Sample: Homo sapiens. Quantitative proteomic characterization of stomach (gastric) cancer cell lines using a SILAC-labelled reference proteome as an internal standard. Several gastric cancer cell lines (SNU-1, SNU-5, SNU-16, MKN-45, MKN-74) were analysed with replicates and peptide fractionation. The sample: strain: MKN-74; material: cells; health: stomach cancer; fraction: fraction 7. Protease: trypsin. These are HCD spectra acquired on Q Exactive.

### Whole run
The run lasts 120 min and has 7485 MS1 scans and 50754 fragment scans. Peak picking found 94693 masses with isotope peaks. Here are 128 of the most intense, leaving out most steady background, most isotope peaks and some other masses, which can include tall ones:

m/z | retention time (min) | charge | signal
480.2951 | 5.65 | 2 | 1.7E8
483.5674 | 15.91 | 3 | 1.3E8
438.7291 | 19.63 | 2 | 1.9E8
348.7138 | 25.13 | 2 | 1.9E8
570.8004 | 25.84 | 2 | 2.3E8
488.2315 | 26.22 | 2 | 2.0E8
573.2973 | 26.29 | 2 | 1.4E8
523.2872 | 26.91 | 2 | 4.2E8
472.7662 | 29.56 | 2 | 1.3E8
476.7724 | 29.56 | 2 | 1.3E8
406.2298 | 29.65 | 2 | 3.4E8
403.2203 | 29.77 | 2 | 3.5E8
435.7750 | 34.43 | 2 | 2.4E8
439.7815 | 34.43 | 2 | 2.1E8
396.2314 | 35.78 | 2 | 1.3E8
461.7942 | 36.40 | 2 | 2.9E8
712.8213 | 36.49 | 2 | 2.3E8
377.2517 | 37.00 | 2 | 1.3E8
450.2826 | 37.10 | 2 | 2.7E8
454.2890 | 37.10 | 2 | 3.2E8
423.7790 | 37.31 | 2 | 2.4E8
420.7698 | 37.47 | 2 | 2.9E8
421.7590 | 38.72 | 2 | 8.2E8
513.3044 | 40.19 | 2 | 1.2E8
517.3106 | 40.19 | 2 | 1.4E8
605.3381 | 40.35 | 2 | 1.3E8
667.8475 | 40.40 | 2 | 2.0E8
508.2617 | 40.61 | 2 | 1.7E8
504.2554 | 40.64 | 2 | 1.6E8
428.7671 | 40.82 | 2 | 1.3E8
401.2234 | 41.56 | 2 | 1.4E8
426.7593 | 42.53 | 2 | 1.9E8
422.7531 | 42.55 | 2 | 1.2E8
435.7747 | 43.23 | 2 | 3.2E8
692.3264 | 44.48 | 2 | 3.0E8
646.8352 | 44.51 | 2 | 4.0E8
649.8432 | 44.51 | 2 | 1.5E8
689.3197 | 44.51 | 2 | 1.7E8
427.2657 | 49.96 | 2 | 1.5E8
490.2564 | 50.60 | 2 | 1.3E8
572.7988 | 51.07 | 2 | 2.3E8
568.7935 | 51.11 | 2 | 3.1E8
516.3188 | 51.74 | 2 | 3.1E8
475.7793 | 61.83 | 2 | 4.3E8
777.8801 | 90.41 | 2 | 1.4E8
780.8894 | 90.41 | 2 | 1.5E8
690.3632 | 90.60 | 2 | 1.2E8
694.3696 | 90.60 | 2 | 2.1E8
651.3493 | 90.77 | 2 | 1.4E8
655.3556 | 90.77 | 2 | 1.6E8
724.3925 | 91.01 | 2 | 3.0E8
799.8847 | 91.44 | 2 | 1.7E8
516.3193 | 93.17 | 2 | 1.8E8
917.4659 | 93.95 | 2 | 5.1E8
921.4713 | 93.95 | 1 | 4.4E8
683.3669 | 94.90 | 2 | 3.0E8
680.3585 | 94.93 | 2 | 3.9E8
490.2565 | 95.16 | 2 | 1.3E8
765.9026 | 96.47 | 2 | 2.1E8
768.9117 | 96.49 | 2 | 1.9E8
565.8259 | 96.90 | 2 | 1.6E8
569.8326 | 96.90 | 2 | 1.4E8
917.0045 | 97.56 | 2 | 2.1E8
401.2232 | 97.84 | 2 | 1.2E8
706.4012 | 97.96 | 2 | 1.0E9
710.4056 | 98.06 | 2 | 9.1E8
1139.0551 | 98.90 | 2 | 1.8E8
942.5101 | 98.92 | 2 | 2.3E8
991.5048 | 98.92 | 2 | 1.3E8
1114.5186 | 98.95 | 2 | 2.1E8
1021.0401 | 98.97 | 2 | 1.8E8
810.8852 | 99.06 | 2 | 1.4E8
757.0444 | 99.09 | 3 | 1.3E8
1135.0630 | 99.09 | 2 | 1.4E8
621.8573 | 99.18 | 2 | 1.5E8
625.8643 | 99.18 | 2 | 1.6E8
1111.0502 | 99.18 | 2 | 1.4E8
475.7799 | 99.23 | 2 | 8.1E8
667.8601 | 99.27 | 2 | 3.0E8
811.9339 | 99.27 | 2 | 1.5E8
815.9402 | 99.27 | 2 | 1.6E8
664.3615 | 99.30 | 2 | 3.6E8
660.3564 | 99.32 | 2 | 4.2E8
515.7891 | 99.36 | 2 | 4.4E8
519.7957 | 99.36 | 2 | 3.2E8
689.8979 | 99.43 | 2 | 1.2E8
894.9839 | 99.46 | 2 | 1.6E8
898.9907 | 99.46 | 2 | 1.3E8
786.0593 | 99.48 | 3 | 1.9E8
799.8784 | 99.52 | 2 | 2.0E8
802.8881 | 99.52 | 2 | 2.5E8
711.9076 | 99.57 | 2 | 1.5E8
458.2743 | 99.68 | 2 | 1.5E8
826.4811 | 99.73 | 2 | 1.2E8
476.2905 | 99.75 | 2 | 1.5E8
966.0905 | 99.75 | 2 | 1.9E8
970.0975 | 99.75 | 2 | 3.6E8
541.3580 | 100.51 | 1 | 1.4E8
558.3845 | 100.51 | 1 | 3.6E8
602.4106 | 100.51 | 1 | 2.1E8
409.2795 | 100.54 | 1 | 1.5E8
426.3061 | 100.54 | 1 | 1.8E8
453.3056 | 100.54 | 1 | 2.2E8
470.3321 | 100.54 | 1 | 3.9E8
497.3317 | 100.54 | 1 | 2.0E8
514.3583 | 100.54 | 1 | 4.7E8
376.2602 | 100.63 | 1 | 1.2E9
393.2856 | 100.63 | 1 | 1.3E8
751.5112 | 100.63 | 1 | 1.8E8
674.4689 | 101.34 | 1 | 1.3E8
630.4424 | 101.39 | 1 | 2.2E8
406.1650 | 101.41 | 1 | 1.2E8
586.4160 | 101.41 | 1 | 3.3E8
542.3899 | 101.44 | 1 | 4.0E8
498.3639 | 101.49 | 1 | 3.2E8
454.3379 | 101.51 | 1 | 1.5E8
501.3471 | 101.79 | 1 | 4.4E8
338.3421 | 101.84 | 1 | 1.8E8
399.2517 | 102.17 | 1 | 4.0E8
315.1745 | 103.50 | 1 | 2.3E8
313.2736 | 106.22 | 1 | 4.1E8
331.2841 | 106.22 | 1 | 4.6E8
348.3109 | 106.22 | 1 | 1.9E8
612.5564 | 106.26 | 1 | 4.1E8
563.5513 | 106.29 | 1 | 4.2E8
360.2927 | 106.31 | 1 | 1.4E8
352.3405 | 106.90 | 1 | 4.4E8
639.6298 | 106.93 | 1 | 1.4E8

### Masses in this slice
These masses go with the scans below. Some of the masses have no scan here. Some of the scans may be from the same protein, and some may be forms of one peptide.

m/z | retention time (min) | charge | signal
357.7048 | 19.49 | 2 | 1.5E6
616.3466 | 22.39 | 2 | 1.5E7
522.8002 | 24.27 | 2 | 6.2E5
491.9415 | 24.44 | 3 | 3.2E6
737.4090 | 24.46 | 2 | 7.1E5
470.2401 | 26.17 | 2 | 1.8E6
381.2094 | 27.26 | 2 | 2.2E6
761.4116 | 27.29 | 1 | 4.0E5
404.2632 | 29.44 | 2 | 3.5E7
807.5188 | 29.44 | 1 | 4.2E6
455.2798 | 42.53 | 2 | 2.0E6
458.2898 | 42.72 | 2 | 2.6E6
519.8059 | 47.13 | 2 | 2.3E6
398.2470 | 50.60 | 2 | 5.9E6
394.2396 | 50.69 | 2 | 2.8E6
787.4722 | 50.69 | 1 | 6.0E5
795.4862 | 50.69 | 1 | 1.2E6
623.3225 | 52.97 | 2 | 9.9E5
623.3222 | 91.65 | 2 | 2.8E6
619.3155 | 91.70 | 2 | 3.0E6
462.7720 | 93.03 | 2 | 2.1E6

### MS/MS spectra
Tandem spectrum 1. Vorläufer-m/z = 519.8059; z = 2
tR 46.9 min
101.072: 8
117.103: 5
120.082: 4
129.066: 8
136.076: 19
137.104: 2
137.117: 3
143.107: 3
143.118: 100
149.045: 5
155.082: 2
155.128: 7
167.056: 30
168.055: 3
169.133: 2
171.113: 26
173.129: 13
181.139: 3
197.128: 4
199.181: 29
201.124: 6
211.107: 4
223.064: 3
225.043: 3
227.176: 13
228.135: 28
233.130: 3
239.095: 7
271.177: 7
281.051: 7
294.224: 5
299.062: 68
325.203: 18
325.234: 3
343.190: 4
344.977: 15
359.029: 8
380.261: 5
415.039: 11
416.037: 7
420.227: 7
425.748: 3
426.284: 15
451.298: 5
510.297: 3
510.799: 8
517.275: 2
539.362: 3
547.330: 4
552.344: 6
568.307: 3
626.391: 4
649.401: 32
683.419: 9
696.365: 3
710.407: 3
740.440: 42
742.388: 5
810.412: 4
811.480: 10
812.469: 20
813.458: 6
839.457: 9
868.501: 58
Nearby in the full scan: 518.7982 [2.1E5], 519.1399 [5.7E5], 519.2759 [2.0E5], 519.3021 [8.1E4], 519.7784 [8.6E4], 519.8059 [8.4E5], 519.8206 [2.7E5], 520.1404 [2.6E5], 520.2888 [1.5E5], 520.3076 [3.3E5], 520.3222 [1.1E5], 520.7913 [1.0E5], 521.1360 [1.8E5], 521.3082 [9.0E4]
Interpreted peaks: 155.13 = y1 +K(+8) | 325.23 = y3 +GL | 426.28 = y4 +T | 539.36 = y5 +I | 626.39 = y6 +S | 683.42 = y7 +G | 740.44 = y8 +G | 811.48 = y9 +A | 868.50 = y10 +G | 171.11 = b2 +GI | 228.14 = b3 +G | 137.12 = y1-H2O | 425.75 = y10-H2O++ | 696.37 = b9-H2O | 143.12 = a2 | 510.80 = parent-H2O++ | 101.07 = int. GA-CO | 129.07 = int. GA | 173.13 = int. SI-CO | 201.12 = int. SI
Putative peptide: GIGAGGSITGLK(+8)
Confidence: 99%

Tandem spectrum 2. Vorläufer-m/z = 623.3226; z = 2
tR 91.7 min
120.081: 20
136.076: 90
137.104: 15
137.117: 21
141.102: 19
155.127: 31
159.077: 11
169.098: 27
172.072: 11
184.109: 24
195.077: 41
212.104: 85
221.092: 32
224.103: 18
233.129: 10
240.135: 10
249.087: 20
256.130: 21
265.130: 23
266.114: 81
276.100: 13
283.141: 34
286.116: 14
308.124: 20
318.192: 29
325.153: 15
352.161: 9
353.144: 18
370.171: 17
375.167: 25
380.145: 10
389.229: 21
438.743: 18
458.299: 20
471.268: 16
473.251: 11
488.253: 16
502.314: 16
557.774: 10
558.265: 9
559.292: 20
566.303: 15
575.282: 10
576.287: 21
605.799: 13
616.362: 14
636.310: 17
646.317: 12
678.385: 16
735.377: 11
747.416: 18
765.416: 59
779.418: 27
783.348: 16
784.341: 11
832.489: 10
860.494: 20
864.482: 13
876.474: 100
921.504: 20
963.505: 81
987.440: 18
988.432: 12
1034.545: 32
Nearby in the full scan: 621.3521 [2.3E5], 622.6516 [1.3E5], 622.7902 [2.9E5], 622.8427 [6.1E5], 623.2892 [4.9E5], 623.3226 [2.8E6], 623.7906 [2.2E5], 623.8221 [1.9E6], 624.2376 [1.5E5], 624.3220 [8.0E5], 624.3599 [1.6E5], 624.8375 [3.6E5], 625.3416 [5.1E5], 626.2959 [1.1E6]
Interpreted peaks: 155.13 = y1 +K(+8) | 318.19 = y2 +Y | 389.23 = y3 +A | 502.31 = y4 +L | 616.36 = y5 +N | 779.42 = y6 +Y | 876.47 = y7 +P | 438.74 = y7++ | 963.51 = y8 +S | 1034.55 = y9 +A | 566.30 = y10++ +P | 212.10 = b2 +NP | 283.14 = b3 +A | 370.17 = b4 +S | 137.12 = y1-H2O | 473.25 = y8-H2O++ | 195.08 = b2-NH3 | 265.13 = b3-H2O | 266.11 = b3-NH3 | 352.16 = b4-H2O | 353.14 = b4-NH3 | 184.11 = a2 | 141.10 = int. PA-CO | 159.08 = int. AS | 169.10 = int. PA | 256.13 = int. PAS | 375.17 = int. PYN | 488.25 = int. PYNL | 559.29 = int. PYNLA | 136.08 = imm(Y)
Putative peptide: NPASPYNLAYK(+8)
Confidence: 99%

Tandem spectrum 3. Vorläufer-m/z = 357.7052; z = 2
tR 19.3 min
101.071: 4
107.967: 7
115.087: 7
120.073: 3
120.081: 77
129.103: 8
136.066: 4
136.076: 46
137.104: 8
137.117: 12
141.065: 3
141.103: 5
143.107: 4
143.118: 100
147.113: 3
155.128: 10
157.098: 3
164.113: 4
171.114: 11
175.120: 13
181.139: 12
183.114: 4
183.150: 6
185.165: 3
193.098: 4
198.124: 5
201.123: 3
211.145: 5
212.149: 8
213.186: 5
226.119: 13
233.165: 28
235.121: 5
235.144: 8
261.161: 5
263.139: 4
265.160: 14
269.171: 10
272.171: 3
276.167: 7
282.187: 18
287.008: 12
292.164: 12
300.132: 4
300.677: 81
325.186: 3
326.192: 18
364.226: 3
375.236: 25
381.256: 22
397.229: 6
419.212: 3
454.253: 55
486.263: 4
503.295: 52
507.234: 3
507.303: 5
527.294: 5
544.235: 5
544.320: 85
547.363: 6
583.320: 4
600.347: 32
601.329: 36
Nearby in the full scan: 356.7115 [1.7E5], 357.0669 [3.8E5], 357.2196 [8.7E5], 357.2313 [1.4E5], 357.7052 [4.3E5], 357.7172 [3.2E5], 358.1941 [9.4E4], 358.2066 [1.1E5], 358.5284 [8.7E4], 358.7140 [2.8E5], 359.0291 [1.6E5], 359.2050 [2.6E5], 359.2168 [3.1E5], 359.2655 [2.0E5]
Interpreted peaks: 155.13 = y1 +K(+8) | 212.15 = y2 +G | 269.17 = y3 +G | 326.19 = y4 +G | 397.23 = y5 +A | 454.25 = y6 +G | 601.33 = y7 +F | 261.16 = b2 +LF | 137.12 = y1-H2O | 233.17 = a2 | 120.08 = imm(F)
Putative peptide: LFGAGGGK(+8)
Confidence: 99%

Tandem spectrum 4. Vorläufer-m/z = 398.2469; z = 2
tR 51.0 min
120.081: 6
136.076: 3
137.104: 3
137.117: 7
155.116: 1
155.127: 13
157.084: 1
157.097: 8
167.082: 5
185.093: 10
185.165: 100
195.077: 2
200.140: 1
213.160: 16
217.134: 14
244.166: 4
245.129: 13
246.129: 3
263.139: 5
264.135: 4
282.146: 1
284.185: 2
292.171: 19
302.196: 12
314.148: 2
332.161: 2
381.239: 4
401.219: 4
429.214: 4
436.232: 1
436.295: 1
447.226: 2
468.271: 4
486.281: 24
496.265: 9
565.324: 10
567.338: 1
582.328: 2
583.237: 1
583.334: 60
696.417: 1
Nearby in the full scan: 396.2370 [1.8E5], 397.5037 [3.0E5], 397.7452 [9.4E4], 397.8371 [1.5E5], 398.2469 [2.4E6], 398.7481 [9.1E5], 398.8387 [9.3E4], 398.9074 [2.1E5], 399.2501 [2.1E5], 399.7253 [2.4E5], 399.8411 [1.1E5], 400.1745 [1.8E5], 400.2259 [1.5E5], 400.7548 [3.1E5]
Interpreted peaks: 155.13 = y1 +K(+8) | 302.20 = y2 +F | 486.28 = y4 +SP | 583.33 = y5 +P | 292.17 = y5++ | 696.42 = y6 +I | 213.16 = b2 +VI | 137.12 = y1-H2O | 284.19 = y2-H2O | 381.24 = y3-H2O | 468.27 = y4-H2O | 565.32 = y5-H2O | 185.17 = a2 | 157.10 = int. PS-CO | 167.08 = int. PS-H2O | 185.09 = int. PS | 217.13 = int. PF-CO | 245.13 = int. PF | 264.14 = int. PSP-H2O | 282.15 = int. PSP | 314.15 = int. SPF-H2O | 332.16 = int. SPF | 429.21 = int. PSPF | 120.08 = imm(F)
Putative peptide: VIPSPFK(+8)
Confidence: 99%

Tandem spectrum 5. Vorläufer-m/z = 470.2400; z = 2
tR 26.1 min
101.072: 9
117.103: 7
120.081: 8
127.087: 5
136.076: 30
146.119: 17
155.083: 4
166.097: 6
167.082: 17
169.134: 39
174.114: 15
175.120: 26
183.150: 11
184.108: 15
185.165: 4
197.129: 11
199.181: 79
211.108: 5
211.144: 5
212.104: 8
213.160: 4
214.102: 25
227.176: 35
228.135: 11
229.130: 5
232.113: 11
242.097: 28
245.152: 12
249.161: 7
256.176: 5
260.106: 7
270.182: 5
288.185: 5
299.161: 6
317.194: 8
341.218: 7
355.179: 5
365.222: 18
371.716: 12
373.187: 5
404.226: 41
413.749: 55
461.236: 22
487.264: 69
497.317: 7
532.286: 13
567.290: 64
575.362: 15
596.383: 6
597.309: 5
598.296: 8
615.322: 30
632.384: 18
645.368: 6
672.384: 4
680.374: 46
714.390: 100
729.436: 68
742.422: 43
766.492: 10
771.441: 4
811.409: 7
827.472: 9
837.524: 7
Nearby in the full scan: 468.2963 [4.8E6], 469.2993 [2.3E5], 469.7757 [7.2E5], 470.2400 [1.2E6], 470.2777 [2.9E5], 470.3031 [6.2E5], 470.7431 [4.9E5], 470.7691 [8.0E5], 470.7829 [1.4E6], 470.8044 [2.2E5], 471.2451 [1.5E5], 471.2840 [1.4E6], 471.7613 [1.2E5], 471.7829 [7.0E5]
Interpreted peaks: 175.12 = y1 +R | 317.19 = y3 +AA | 404.23 = y4 +S | 567.29 = y5 +Y | 680.37 = y6 +I | 811.41 = y7 +M | 260.11 = b2 +QM | 373.19 = b3 +I | 229.13 = y2-NH3 | 242.10 = b2-H2O | 355.18 = b3-H2O | 101.07 = a1 | 232.11 = a2 | 461.24 = parent-H2O++ | 136.08 = imm(Y)
Putative peptide: QMIYSAAR
Confidence: 99%

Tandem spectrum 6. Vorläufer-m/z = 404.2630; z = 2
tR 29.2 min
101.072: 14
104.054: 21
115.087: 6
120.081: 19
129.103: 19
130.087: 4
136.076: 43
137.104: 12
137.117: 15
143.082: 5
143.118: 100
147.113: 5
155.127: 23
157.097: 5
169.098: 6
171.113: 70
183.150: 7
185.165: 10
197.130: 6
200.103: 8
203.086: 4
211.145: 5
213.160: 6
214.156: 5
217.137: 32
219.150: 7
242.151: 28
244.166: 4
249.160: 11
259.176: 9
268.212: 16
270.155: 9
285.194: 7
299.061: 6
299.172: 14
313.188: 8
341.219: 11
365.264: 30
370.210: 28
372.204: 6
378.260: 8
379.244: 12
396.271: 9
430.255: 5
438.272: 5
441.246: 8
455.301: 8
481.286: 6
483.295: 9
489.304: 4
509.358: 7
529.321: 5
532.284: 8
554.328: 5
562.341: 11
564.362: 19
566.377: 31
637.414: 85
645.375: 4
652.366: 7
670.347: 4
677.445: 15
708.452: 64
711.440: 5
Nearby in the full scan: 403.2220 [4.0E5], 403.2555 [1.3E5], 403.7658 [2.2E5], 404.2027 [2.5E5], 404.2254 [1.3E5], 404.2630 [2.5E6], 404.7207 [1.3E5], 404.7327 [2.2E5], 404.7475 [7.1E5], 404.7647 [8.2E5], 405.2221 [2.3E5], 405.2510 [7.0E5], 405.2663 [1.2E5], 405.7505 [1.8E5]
Interpreted peaks: 155.13 = y1 +K(+8) | 268.21 = y2 +I | 396.27 = y3 +Q | 509.36 = y4 +L | 566.38 = y5 +G | 637.41 = y6 +A | 708.45 = y7 +A | 171.11 = b2 +VA | 242.15 = b3 +A | 299.17 = b4 +G | 137.12 = y1-H2O | 378.26 = y3-H2O | 379.24 = y3-NH3 | 143.12 = a2 | 214.16 = a3 | 115.09 = int. AA-CO | 143.08 = int. AA | 200.10 = int. AAG | 313.19 = int. AAGL | 370.21 = int. AGLQ | 101.07 = imm(Q)
Putative peptide: VAAGLQIK(+8)
Confidence: 99%

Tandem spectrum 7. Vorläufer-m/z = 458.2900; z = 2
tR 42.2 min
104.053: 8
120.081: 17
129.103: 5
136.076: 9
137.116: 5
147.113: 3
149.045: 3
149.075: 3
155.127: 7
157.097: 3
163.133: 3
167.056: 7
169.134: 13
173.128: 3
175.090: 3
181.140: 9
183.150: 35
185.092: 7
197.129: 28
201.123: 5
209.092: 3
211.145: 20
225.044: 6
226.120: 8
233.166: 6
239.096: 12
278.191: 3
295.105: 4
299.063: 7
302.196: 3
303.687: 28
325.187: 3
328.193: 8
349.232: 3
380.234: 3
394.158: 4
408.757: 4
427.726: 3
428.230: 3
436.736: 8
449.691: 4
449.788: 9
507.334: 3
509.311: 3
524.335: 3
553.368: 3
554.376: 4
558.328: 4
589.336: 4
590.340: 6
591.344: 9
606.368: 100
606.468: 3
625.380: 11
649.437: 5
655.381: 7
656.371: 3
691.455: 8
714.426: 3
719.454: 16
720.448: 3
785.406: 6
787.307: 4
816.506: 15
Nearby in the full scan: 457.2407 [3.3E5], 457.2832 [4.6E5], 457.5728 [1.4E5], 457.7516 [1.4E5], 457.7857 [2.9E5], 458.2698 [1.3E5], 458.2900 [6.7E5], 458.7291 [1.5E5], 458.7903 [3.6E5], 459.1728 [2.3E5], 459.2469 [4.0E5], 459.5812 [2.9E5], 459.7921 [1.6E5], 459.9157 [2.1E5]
Interpreted peaks: 181.14 = y1 +R(+6) | 509.31 = y4 +QVT | 606.37 = y5 +P | 303.69 = y5++ | 719.45 = y6 +I | 816.51 = y7 +P | 408.76 = y7++ | 197.13 = b2 +VP | 589.34 = y5-NH3 | 169.13 = a2 | 325.19 = int. PQV
Putative peptide: VPIPQVTR(+6)
Confidence: 99%

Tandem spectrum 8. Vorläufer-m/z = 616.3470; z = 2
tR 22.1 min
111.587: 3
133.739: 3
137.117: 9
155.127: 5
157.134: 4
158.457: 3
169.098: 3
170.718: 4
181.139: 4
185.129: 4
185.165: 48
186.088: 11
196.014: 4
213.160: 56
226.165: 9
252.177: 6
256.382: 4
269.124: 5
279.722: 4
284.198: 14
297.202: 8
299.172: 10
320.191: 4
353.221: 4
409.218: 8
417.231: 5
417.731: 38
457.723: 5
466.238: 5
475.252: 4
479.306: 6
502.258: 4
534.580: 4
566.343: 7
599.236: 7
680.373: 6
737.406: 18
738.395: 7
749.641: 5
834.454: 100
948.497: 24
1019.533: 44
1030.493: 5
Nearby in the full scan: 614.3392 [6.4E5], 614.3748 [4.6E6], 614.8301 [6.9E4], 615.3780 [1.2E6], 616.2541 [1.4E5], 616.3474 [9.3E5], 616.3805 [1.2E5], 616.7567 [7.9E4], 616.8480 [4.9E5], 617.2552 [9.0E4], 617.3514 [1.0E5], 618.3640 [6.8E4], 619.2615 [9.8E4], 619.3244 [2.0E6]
Interpreted peaks: 181.14 = y1 +R(+6) | 252.18 = y2 +A | 479.31 = y4 +QV | 566.34 = y5 +S | 680.37 = y6 +N | 737.41 = y7 +G | 834.45 = y8 +P | 417.73 = y8++ | 948.50 = y9 +N | 1019.53 = y10 +A | 213.16 = b2 +VL | 284.20 = b3 +A | 409.22 = y8-NH3++ | 466.24 = y9-NH3++ | 185.17 = a2 | 157.13 = int. LA-CO | 185.13 = int. LA | 186.09 = int. AN | 269.12 = int. NPG | 299.17 = int. LAN
Putative peptide: VLANPGNSQVAR(+6)
Confidence: 99%

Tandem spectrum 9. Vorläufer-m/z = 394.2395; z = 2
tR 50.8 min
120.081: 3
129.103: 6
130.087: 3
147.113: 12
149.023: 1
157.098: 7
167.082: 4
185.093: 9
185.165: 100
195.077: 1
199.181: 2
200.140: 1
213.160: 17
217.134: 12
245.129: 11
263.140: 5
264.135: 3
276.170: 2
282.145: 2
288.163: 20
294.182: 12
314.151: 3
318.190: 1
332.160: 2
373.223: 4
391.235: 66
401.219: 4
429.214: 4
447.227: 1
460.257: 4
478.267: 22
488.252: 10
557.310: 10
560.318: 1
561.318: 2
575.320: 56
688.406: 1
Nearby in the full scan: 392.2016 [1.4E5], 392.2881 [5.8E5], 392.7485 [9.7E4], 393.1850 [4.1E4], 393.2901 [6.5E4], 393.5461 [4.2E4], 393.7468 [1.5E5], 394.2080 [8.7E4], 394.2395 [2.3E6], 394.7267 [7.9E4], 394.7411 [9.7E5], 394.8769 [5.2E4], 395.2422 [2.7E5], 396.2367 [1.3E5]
Compared with scan 4, the neutral mass is about 8.01 Da lighter. The peaks in common include scan 4's b2. Shifted by that mass, divided by the ion's charge: scan 4's y1 to 147.11, y2 to 294.18, y4 to 478.27, y5 to 575.32, y5++ to 288.16.
Interpreted peaks: 147.11 = y1 +K | 294.18 = y2 +F | 391.24 = y3 +P | 478.27 = y4 +S | 575.32 = y5 +P | 288.16 = y5++ | 688.41 = y6 +I | 213.16 = b2 +VI | 129.10 = y1-H2O | 130.09 = y1-NH3 | 276.17 = y2-H2O | 373.22 = y3-H2O | 460.26 = y4-H2O | 557.31 = y5-H2O | 185.17 = a2 | 157.10 = int. PS-CO | 167.08 = int. PS-H2O | 185.09 = int. PS | 217.13 = int. PF-CO | 245.13 = int. PF | 264.14 = int. PSP-H2O | 282.15 = int. PSP | 314.15 = int. SPF-H2O | 332.16 = int. SPF | 429.21 = int. PSPF | 120.08 = imm(F)
Putative peptide: VIPSPFK
Confidence: 99%

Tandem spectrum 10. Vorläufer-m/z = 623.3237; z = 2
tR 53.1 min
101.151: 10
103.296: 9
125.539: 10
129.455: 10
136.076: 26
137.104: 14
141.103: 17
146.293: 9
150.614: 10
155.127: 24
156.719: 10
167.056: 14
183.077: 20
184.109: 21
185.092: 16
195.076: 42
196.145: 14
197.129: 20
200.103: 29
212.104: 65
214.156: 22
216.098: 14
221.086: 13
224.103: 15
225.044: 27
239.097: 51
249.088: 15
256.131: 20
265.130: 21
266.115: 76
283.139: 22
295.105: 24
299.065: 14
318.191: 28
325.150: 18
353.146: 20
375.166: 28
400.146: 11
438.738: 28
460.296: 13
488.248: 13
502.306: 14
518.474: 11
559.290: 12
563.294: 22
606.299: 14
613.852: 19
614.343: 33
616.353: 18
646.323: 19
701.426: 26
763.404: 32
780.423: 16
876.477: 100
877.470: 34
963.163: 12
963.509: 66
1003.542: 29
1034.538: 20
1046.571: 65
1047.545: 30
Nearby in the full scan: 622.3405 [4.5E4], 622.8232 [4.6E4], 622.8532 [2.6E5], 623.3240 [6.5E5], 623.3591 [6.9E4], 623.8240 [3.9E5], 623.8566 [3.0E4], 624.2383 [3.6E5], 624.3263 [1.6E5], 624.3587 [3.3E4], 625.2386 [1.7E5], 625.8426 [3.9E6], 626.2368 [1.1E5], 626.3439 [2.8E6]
Same precursor as scan 2, but 39 min earlier. Shared peaks include scan 2's y1, y2, y4, y5, y7, y7++, y8 and y9.
Interpreted peaks: 155.13 = y1 +K(+8) | 318.19 = y2 +Y | 502.31 = y4 +LA | 616.35 = y5 +N | 876.48 = y7 +PY | 438.74 = y7++ | 963.51 = y8 +S | 1034.54 = y9 +A | 212.10 = b2 +NP | 283.14 = b3 +A | 195.08 = b2-NH3 | 265.13 = b3-H2O | 266.12 = b3-NH3 | 353.15 = b4-NH3 | 184.11 = a2 | 256.13 = int. PAS | 375.17 = int. PYN | 488.25 = int. PYNL | 559.29 = int. PYNLA | 136.08 = imm(Y)
Putative peptide: NPASPYNLAYK(+8)
Confidence: 99%

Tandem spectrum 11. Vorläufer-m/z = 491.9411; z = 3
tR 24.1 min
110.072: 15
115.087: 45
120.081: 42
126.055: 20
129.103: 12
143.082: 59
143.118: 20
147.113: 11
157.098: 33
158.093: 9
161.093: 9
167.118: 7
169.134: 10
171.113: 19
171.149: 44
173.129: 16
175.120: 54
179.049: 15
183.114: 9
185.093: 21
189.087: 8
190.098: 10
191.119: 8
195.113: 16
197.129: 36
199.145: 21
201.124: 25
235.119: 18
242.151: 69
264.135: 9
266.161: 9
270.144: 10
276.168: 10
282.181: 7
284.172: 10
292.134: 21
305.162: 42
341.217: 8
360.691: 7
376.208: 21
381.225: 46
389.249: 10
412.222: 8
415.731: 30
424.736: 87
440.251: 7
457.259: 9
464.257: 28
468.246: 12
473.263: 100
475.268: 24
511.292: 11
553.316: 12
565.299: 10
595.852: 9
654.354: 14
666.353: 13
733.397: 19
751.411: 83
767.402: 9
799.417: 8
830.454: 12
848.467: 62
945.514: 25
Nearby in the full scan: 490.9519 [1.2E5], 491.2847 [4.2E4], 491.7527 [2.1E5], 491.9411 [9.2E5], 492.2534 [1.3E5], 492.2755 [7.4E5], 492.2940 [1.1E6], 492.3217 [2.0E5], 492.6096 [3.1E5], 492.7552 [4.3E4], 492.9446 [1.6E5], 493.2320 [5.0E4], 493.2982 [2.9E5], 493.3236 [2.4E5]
Interpreted peaks: 147.11 = y1 +K | 284.17 = y2 +H | 381.23 = y3 +P | 191.12 = y3++ | 553.32 = y5 +TA | 654.35 = y6 +T | 751.41 = y7 +P | 376.21 = y7++ | 848.47 = y8 +P | 424.74 = y8++ | 945.51 = y9 +P | 473.26 = y9++ | 143.08 = b2 +AA | 242.15 = b3 +V | 341.22 = b4 +V | 129.10 = y1-H2O | 266.16 = y2-H2O | 733.40 = y7-H2O | 830.45 = y8-H2O | 415.73 = y8-H2O++ | 464.26 = y9-H2O++ | 511.29 = b6-H2O | 115.09 = a2 | 143.12 = int. AV-CO | 157.10 = int. SP-CO | 161.09 = int. TS-CO | 167.12 = int. PP-CO | 171.11 = int. AV | 171.15 = int. VV-CO | 173.13 = int. VT-CO | 183.11 = int. VT-H2O | 185.09 = int. SP | 189.09 = int. TS | 195.11 = int. PP | 199.15 = int. VV | 201.12 = int. VT | 235.12 = int. PH | 270.14 = int. TAP | 468.25 = int. PPTTA | 565.30 = int. PPPTTA | 110.07 = imm(H)
Putative peptide: AAVVTSPPPTTAPHK
Confidence: 99%

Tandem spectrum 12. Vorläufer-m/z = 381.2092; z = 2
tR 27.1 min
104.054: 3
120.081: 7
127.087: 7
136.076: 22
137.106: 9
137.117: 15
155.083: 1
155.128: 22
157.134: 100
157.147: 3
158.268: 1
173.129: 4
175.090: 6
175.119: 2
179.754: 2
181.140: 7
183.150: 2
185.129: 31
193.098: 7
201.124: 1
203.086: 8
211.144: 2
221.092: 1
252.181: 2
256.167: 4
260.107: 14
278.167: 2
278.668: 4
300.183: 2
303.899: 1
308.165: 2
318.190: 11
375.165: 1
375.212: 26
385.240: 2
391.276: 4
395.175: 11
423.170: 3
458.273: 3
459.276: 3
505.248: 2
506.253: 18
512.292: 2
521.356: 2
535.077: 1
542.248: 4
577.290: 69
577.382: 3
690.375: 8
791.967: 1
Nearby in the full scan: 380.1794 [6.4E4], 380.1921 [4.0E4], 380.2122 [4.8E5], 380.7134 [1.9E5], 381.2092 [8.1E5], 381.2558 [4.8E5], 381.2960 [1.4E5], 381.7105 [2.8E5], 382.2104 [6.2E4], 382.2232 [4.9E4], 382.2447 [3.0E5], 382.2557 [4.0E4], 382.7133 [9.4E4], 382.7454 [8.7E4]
Interpreted peaks: 155.13 = y1 +K(+8) | 318.19 = y2 +Y | 506.25 = y4 +GM | 577.29 = y5 +A | 690.38 = y6 +I | 185.13 = b2 +AI | 256.17 = b3 +A | 137.12 = y1-H2O | 300.18 = y2-H2O | 157.13 = a2 | 260.11 = int. AGM | 423.17 = int. AGMY | 104.05 = imm(M) | 136.08 = imm(Y)
Putative peptide: AIAGMYK(+8)
Confidence: 98%

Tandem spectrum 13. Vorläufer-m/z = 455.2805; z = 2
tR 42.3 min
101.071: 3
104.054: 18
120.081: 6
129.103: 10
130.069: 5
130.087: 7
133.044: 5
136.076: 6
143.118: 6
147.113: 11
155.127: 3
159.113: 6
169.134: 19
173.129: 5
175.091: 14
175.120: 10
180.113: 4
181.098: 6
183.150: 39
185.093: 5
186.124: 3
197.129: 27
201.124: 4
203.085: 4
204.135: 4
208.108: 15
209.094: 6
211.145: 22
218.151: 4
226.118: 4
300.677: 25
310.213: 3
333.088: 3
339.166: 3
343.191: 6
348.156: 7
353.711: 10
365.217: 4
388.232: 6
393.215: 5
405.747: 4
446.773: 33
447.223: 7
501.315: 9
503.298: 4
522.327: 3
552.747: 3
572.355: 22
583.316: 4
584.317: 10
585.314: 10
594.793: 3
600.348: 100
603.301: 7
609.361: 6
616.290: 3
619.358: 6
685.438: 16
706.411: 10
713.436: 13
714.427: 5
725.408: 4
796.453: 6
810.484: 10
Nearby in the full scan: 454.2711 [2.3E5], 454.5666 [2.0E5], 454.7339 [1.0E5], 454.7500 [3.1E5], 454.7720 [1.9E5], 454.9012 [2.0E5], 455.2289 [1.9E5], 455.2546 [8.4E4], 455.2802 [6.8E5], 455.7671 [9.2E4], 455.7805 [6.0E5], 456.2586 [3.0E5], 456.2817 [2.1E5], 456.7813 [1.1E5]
Against scan 7, this peptide measures about 6.02 Da lighter. Shared peaks include that scan's b2. Shifted by that mass, divided by the ion's charge: that scan's y1 to 175.12, y4 to 503.30, y5 to 600.35, y5++ to 300.68, y6 to 713.44.
Interpreted peaks: 175.12 = y1 +R | 503.30 = y4 +QVT | 600.35 = y5 +P | 300.68 = y5++ | 713.44 = y6 +I | 810.48 = y7 +P | 405.75 = y7++ | 197.13 = b2 +VP | 310.21 = b3 +I | 583.32 = y5-NH3 | 169.13 = a2 | 446.77 = parent-NH3++ | 101.07 = imm(Q)
Putative peptide: VPIPQVTR
Confidence: 95%

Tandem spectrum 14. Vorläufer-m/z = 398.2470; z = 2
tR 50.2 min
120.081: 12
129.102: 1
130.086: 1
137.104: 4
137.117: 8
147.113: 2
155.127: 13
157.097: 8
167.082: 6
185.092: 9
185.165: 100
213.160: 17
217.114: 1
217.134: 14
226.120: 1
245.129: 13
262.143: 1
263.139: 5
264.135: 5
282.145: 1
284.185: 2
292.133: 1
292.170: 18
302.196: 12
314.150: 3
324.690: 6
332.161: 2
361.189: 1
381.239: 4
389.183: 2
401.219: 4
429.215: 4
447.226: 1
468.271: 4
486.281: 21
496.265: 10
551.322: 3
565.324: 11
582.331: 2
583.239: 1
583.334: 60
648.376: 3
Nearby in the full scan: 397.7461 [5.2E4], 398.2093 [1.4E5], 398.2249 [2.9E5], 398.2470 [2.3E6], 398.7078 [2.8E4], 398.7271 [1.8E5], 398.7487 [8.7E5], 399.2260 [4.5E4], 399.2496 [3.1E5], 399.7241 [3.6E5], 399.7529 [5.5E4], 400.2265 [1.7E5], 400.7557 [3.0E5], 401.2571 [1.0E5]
The same precursor as scan 4. Shared peaks include scan 4's b2, y1, y2, y4, y5 and y5++.
Interpreted peaks: 155.13 = y1 +K(+8) | 302.20 = y2 +F | 486.28 = y4 +SP | 583.33 = y5 +P | 292.17 = y5++ | 213.16 = b2 +VI | 137.12 = y1-H2O | 284.19 = y2-H2O | 381.24 = y3-H2O | 468.27 = y4-H2O | 565.32 = y5-H2O | 185.17 = a2 | 157.10 = int. PS-CO | 167.08 = int. PS-H2O | 185.09 = int. PS | 217.13 = int. PF-CO | 245.13 = int. PF | 264.14 = int. PSP-H2O | 282.15 = int. PSP | 314.15 = int. SPF-H2O | 332.16 = int. SPF | 429.22 = int. PSPF | 120.08 = imm(F)
Putative peptide: VIPSPFK(+8)
Confidence: 95%

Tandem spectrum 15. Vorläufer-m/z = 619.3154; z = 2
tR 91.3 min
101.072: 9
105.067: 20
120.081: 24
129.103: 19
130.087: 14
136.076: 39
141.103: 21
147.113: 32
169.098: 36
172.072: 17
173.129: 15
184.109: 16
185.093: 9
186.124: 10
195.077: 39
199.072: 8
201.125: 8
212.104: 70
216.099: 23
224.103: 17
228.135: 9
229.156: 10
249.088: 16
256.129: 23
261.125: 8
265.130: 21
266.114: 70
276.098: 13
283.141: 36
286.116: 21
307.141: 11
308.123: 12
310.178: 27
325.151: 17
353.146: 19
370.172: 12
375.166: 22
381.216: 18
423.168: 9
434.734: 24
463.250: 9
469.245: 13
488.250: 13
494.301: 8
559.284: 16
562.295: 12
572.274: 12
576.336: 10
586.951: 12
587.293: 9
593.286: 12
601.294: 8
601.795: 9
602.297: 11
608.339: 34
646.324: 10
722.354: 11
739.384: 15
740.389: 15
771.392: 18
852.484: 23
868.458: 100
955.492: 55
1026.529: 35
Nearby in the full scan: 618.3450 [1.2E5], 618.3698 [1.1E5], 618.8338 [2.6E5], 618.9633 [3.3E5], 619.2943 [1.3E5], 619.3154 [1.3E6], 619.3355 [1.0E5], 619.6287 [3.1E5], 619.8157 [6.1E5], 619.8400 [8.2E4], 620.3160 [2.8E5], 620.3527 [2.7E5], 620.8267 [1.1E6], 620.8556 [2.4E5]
Relative to scan 2, the neutral mass is about 8.01 Da lighter. The peaks in common include scan 2's b2, b3 and b4. Moved by the same mass: scan 2's y1 to 147.11, y2 to 310.18, y3 to 381.22, y4 to 494.30, y5 to 608.34.
Interpreted peaks: 147.11 = y1 +K | 310.18 = y2 +Y | 381.22 = y3 +A | 494.30 = y4 +L | 608.34 = y5 +N | 868.46 = y7 +PY | 434.73 = y7++ | 955.49 = y8 +S | 1026.53 = y9 +A | 562.30 = y10++ +P | 212.10 = b2 +NP | 283.14 = b3 +A | 370.17 = b4 +S | 129.10 = y1-H2O | 130.09 = y1-NH3 | 469.25 = y8-H2O++ | 195.08 = b2-NH3 | 265.13 = b3-H2O | 266.11 = b3-NH3 | 353.15 = b4-NH3 | 184.11 = a2 | 141.10 = int. PA-CO | 169.10 = int. PA | 185.09 = int. SP | 228.14 = int. NL | 256.13 = int. PAS | 261.13 = int. PY | 375.17 = int. PYN | 488.25 = int. PYNL | 722.35 = int. PYNLAY | 136.08 = imm(Y)
Putative peptide: NPASPYNLAYK
Confidence: 99%

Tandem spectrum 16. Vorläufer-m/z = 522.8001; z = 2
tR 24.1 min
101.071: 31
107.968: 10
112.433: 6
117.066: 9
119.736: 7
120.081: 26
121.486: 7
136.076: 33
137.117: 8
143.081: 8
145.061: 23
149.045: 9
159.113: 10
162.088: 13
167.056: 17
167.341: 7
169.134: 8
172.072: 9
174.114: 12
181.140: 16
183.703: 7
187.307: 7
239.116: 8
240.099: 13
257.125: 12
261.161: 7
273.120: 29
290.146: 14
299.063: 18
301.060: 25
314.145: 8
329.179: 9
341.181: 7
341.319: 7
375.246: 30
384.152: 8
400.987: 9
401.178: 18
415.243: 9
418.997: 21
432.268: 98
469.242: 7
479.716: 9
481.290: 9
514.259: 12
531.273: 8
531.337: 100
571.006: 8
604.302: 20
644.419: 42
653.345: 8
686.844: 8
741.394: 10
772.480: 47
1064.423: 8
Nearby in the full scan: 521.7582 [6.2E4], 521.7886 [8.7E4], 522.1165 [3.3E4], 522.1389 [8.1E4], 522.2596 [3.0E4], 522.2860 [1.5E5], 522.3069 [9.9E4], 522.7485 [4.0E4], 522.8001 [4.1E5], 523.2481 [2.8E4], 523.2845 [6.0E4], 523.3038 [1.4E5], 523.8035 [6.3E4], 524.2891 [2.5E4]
Interpreted peaks: 181.14 = y1 +R(+6) | 375.25 = y3 +PP | 432.27 = y4 +G | 531.34 = y5 +V | 644.42 = y6 +I | 772.48 = y7 +Q | 145.06 = b2 +SG | 273.12 = b3 +Q | 401.18 = b4 +Q | 514.26 = b5 +I | 415.24 = y4-NH3 | 384.15 = b4-NH3 | 117.07 = a2 | 257.13 = int. QQ | 314.15 = int. GQQ | 101.07 = imm(Q)
Putative peptide: SGQQIVGPPR(+6)
Confidence: 99%

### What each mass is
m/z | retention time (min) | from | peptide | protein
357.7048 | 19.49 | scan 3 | LFGAGGGK(+8) | CHMP4B
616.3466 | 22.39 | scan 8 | VLANPGNSQVAR(+6) | KPNB1
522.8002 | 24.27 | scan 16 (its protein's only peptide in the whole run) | SGQQIVGPPR(+6) | NSFL1C (rests on one peptide)
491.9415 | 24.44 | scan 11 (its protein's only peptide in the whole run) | AAVVTSPPPTTAPHK | ADD1 (rests on one peptide)
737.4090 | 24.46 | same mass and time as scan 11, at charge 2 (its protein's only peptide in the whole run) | AAVVTSPPPTTAPHK | ADD1 (rests on one peptide)
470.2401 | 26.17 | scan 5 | QMIYSAAR | PRRC1
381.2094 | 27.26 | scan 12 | AIAGMYK(+8) | PRRC1
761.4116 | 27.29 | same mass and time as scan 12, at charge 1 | AIAGMYK(+8) | PRRC1
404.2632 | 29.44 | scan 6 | VAAGLQIK(+8) | KPNB1
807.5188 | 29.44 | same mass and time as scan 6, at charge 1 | VAAGLQIK(+8) | KPNB1
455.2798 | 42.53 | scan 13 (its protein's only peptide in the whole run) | VPIPQVTR | MRRF (rests on one peptide)
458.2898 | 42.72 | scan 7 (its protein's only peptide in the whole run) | VPIPQVTR(+6) | MRRF (rests on one peptide)
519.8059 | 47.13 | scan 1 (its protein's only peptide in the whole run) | GIGAGGSITGLK(+8) | DDB2 (rests on one peptide)
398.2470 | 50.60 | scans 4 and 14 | VIPSPFK(+8) | SHMT2
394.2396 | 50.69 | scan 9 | VIPSPFK | SHMT2
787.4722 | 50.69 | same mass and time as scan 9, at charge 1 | VIPSPFK | SHMT2
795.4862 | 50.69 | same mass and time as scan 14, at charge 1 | VIPSPFK(+8) | SHMT2
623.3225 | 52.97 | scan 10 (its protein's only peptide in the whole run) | NPASPYNLAYK(+8) | ATP6AP2 (rests on one peptide)
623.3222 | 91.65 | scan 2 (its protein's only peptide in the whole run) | NPASPYNLAYK(+8) | ATP6AP2 (rests on one peptide)
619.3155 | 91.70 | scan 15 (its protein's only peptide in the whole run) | NPASPYNLAYK | ATP6AP2 (rests on one peptide)
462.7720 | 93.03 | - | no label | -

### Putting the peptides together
- Scans 5 and 12: 2 peptides of Protein PRRC1 (PRRC1, Q96M27). These scans cover residues 423-437 of its 445 residues.
- Scans 6 and 8: 2 peptides of Importin subunit beta-1 (KPNB1, Q14974). These scans cover residues 43-62 of its 876 residues.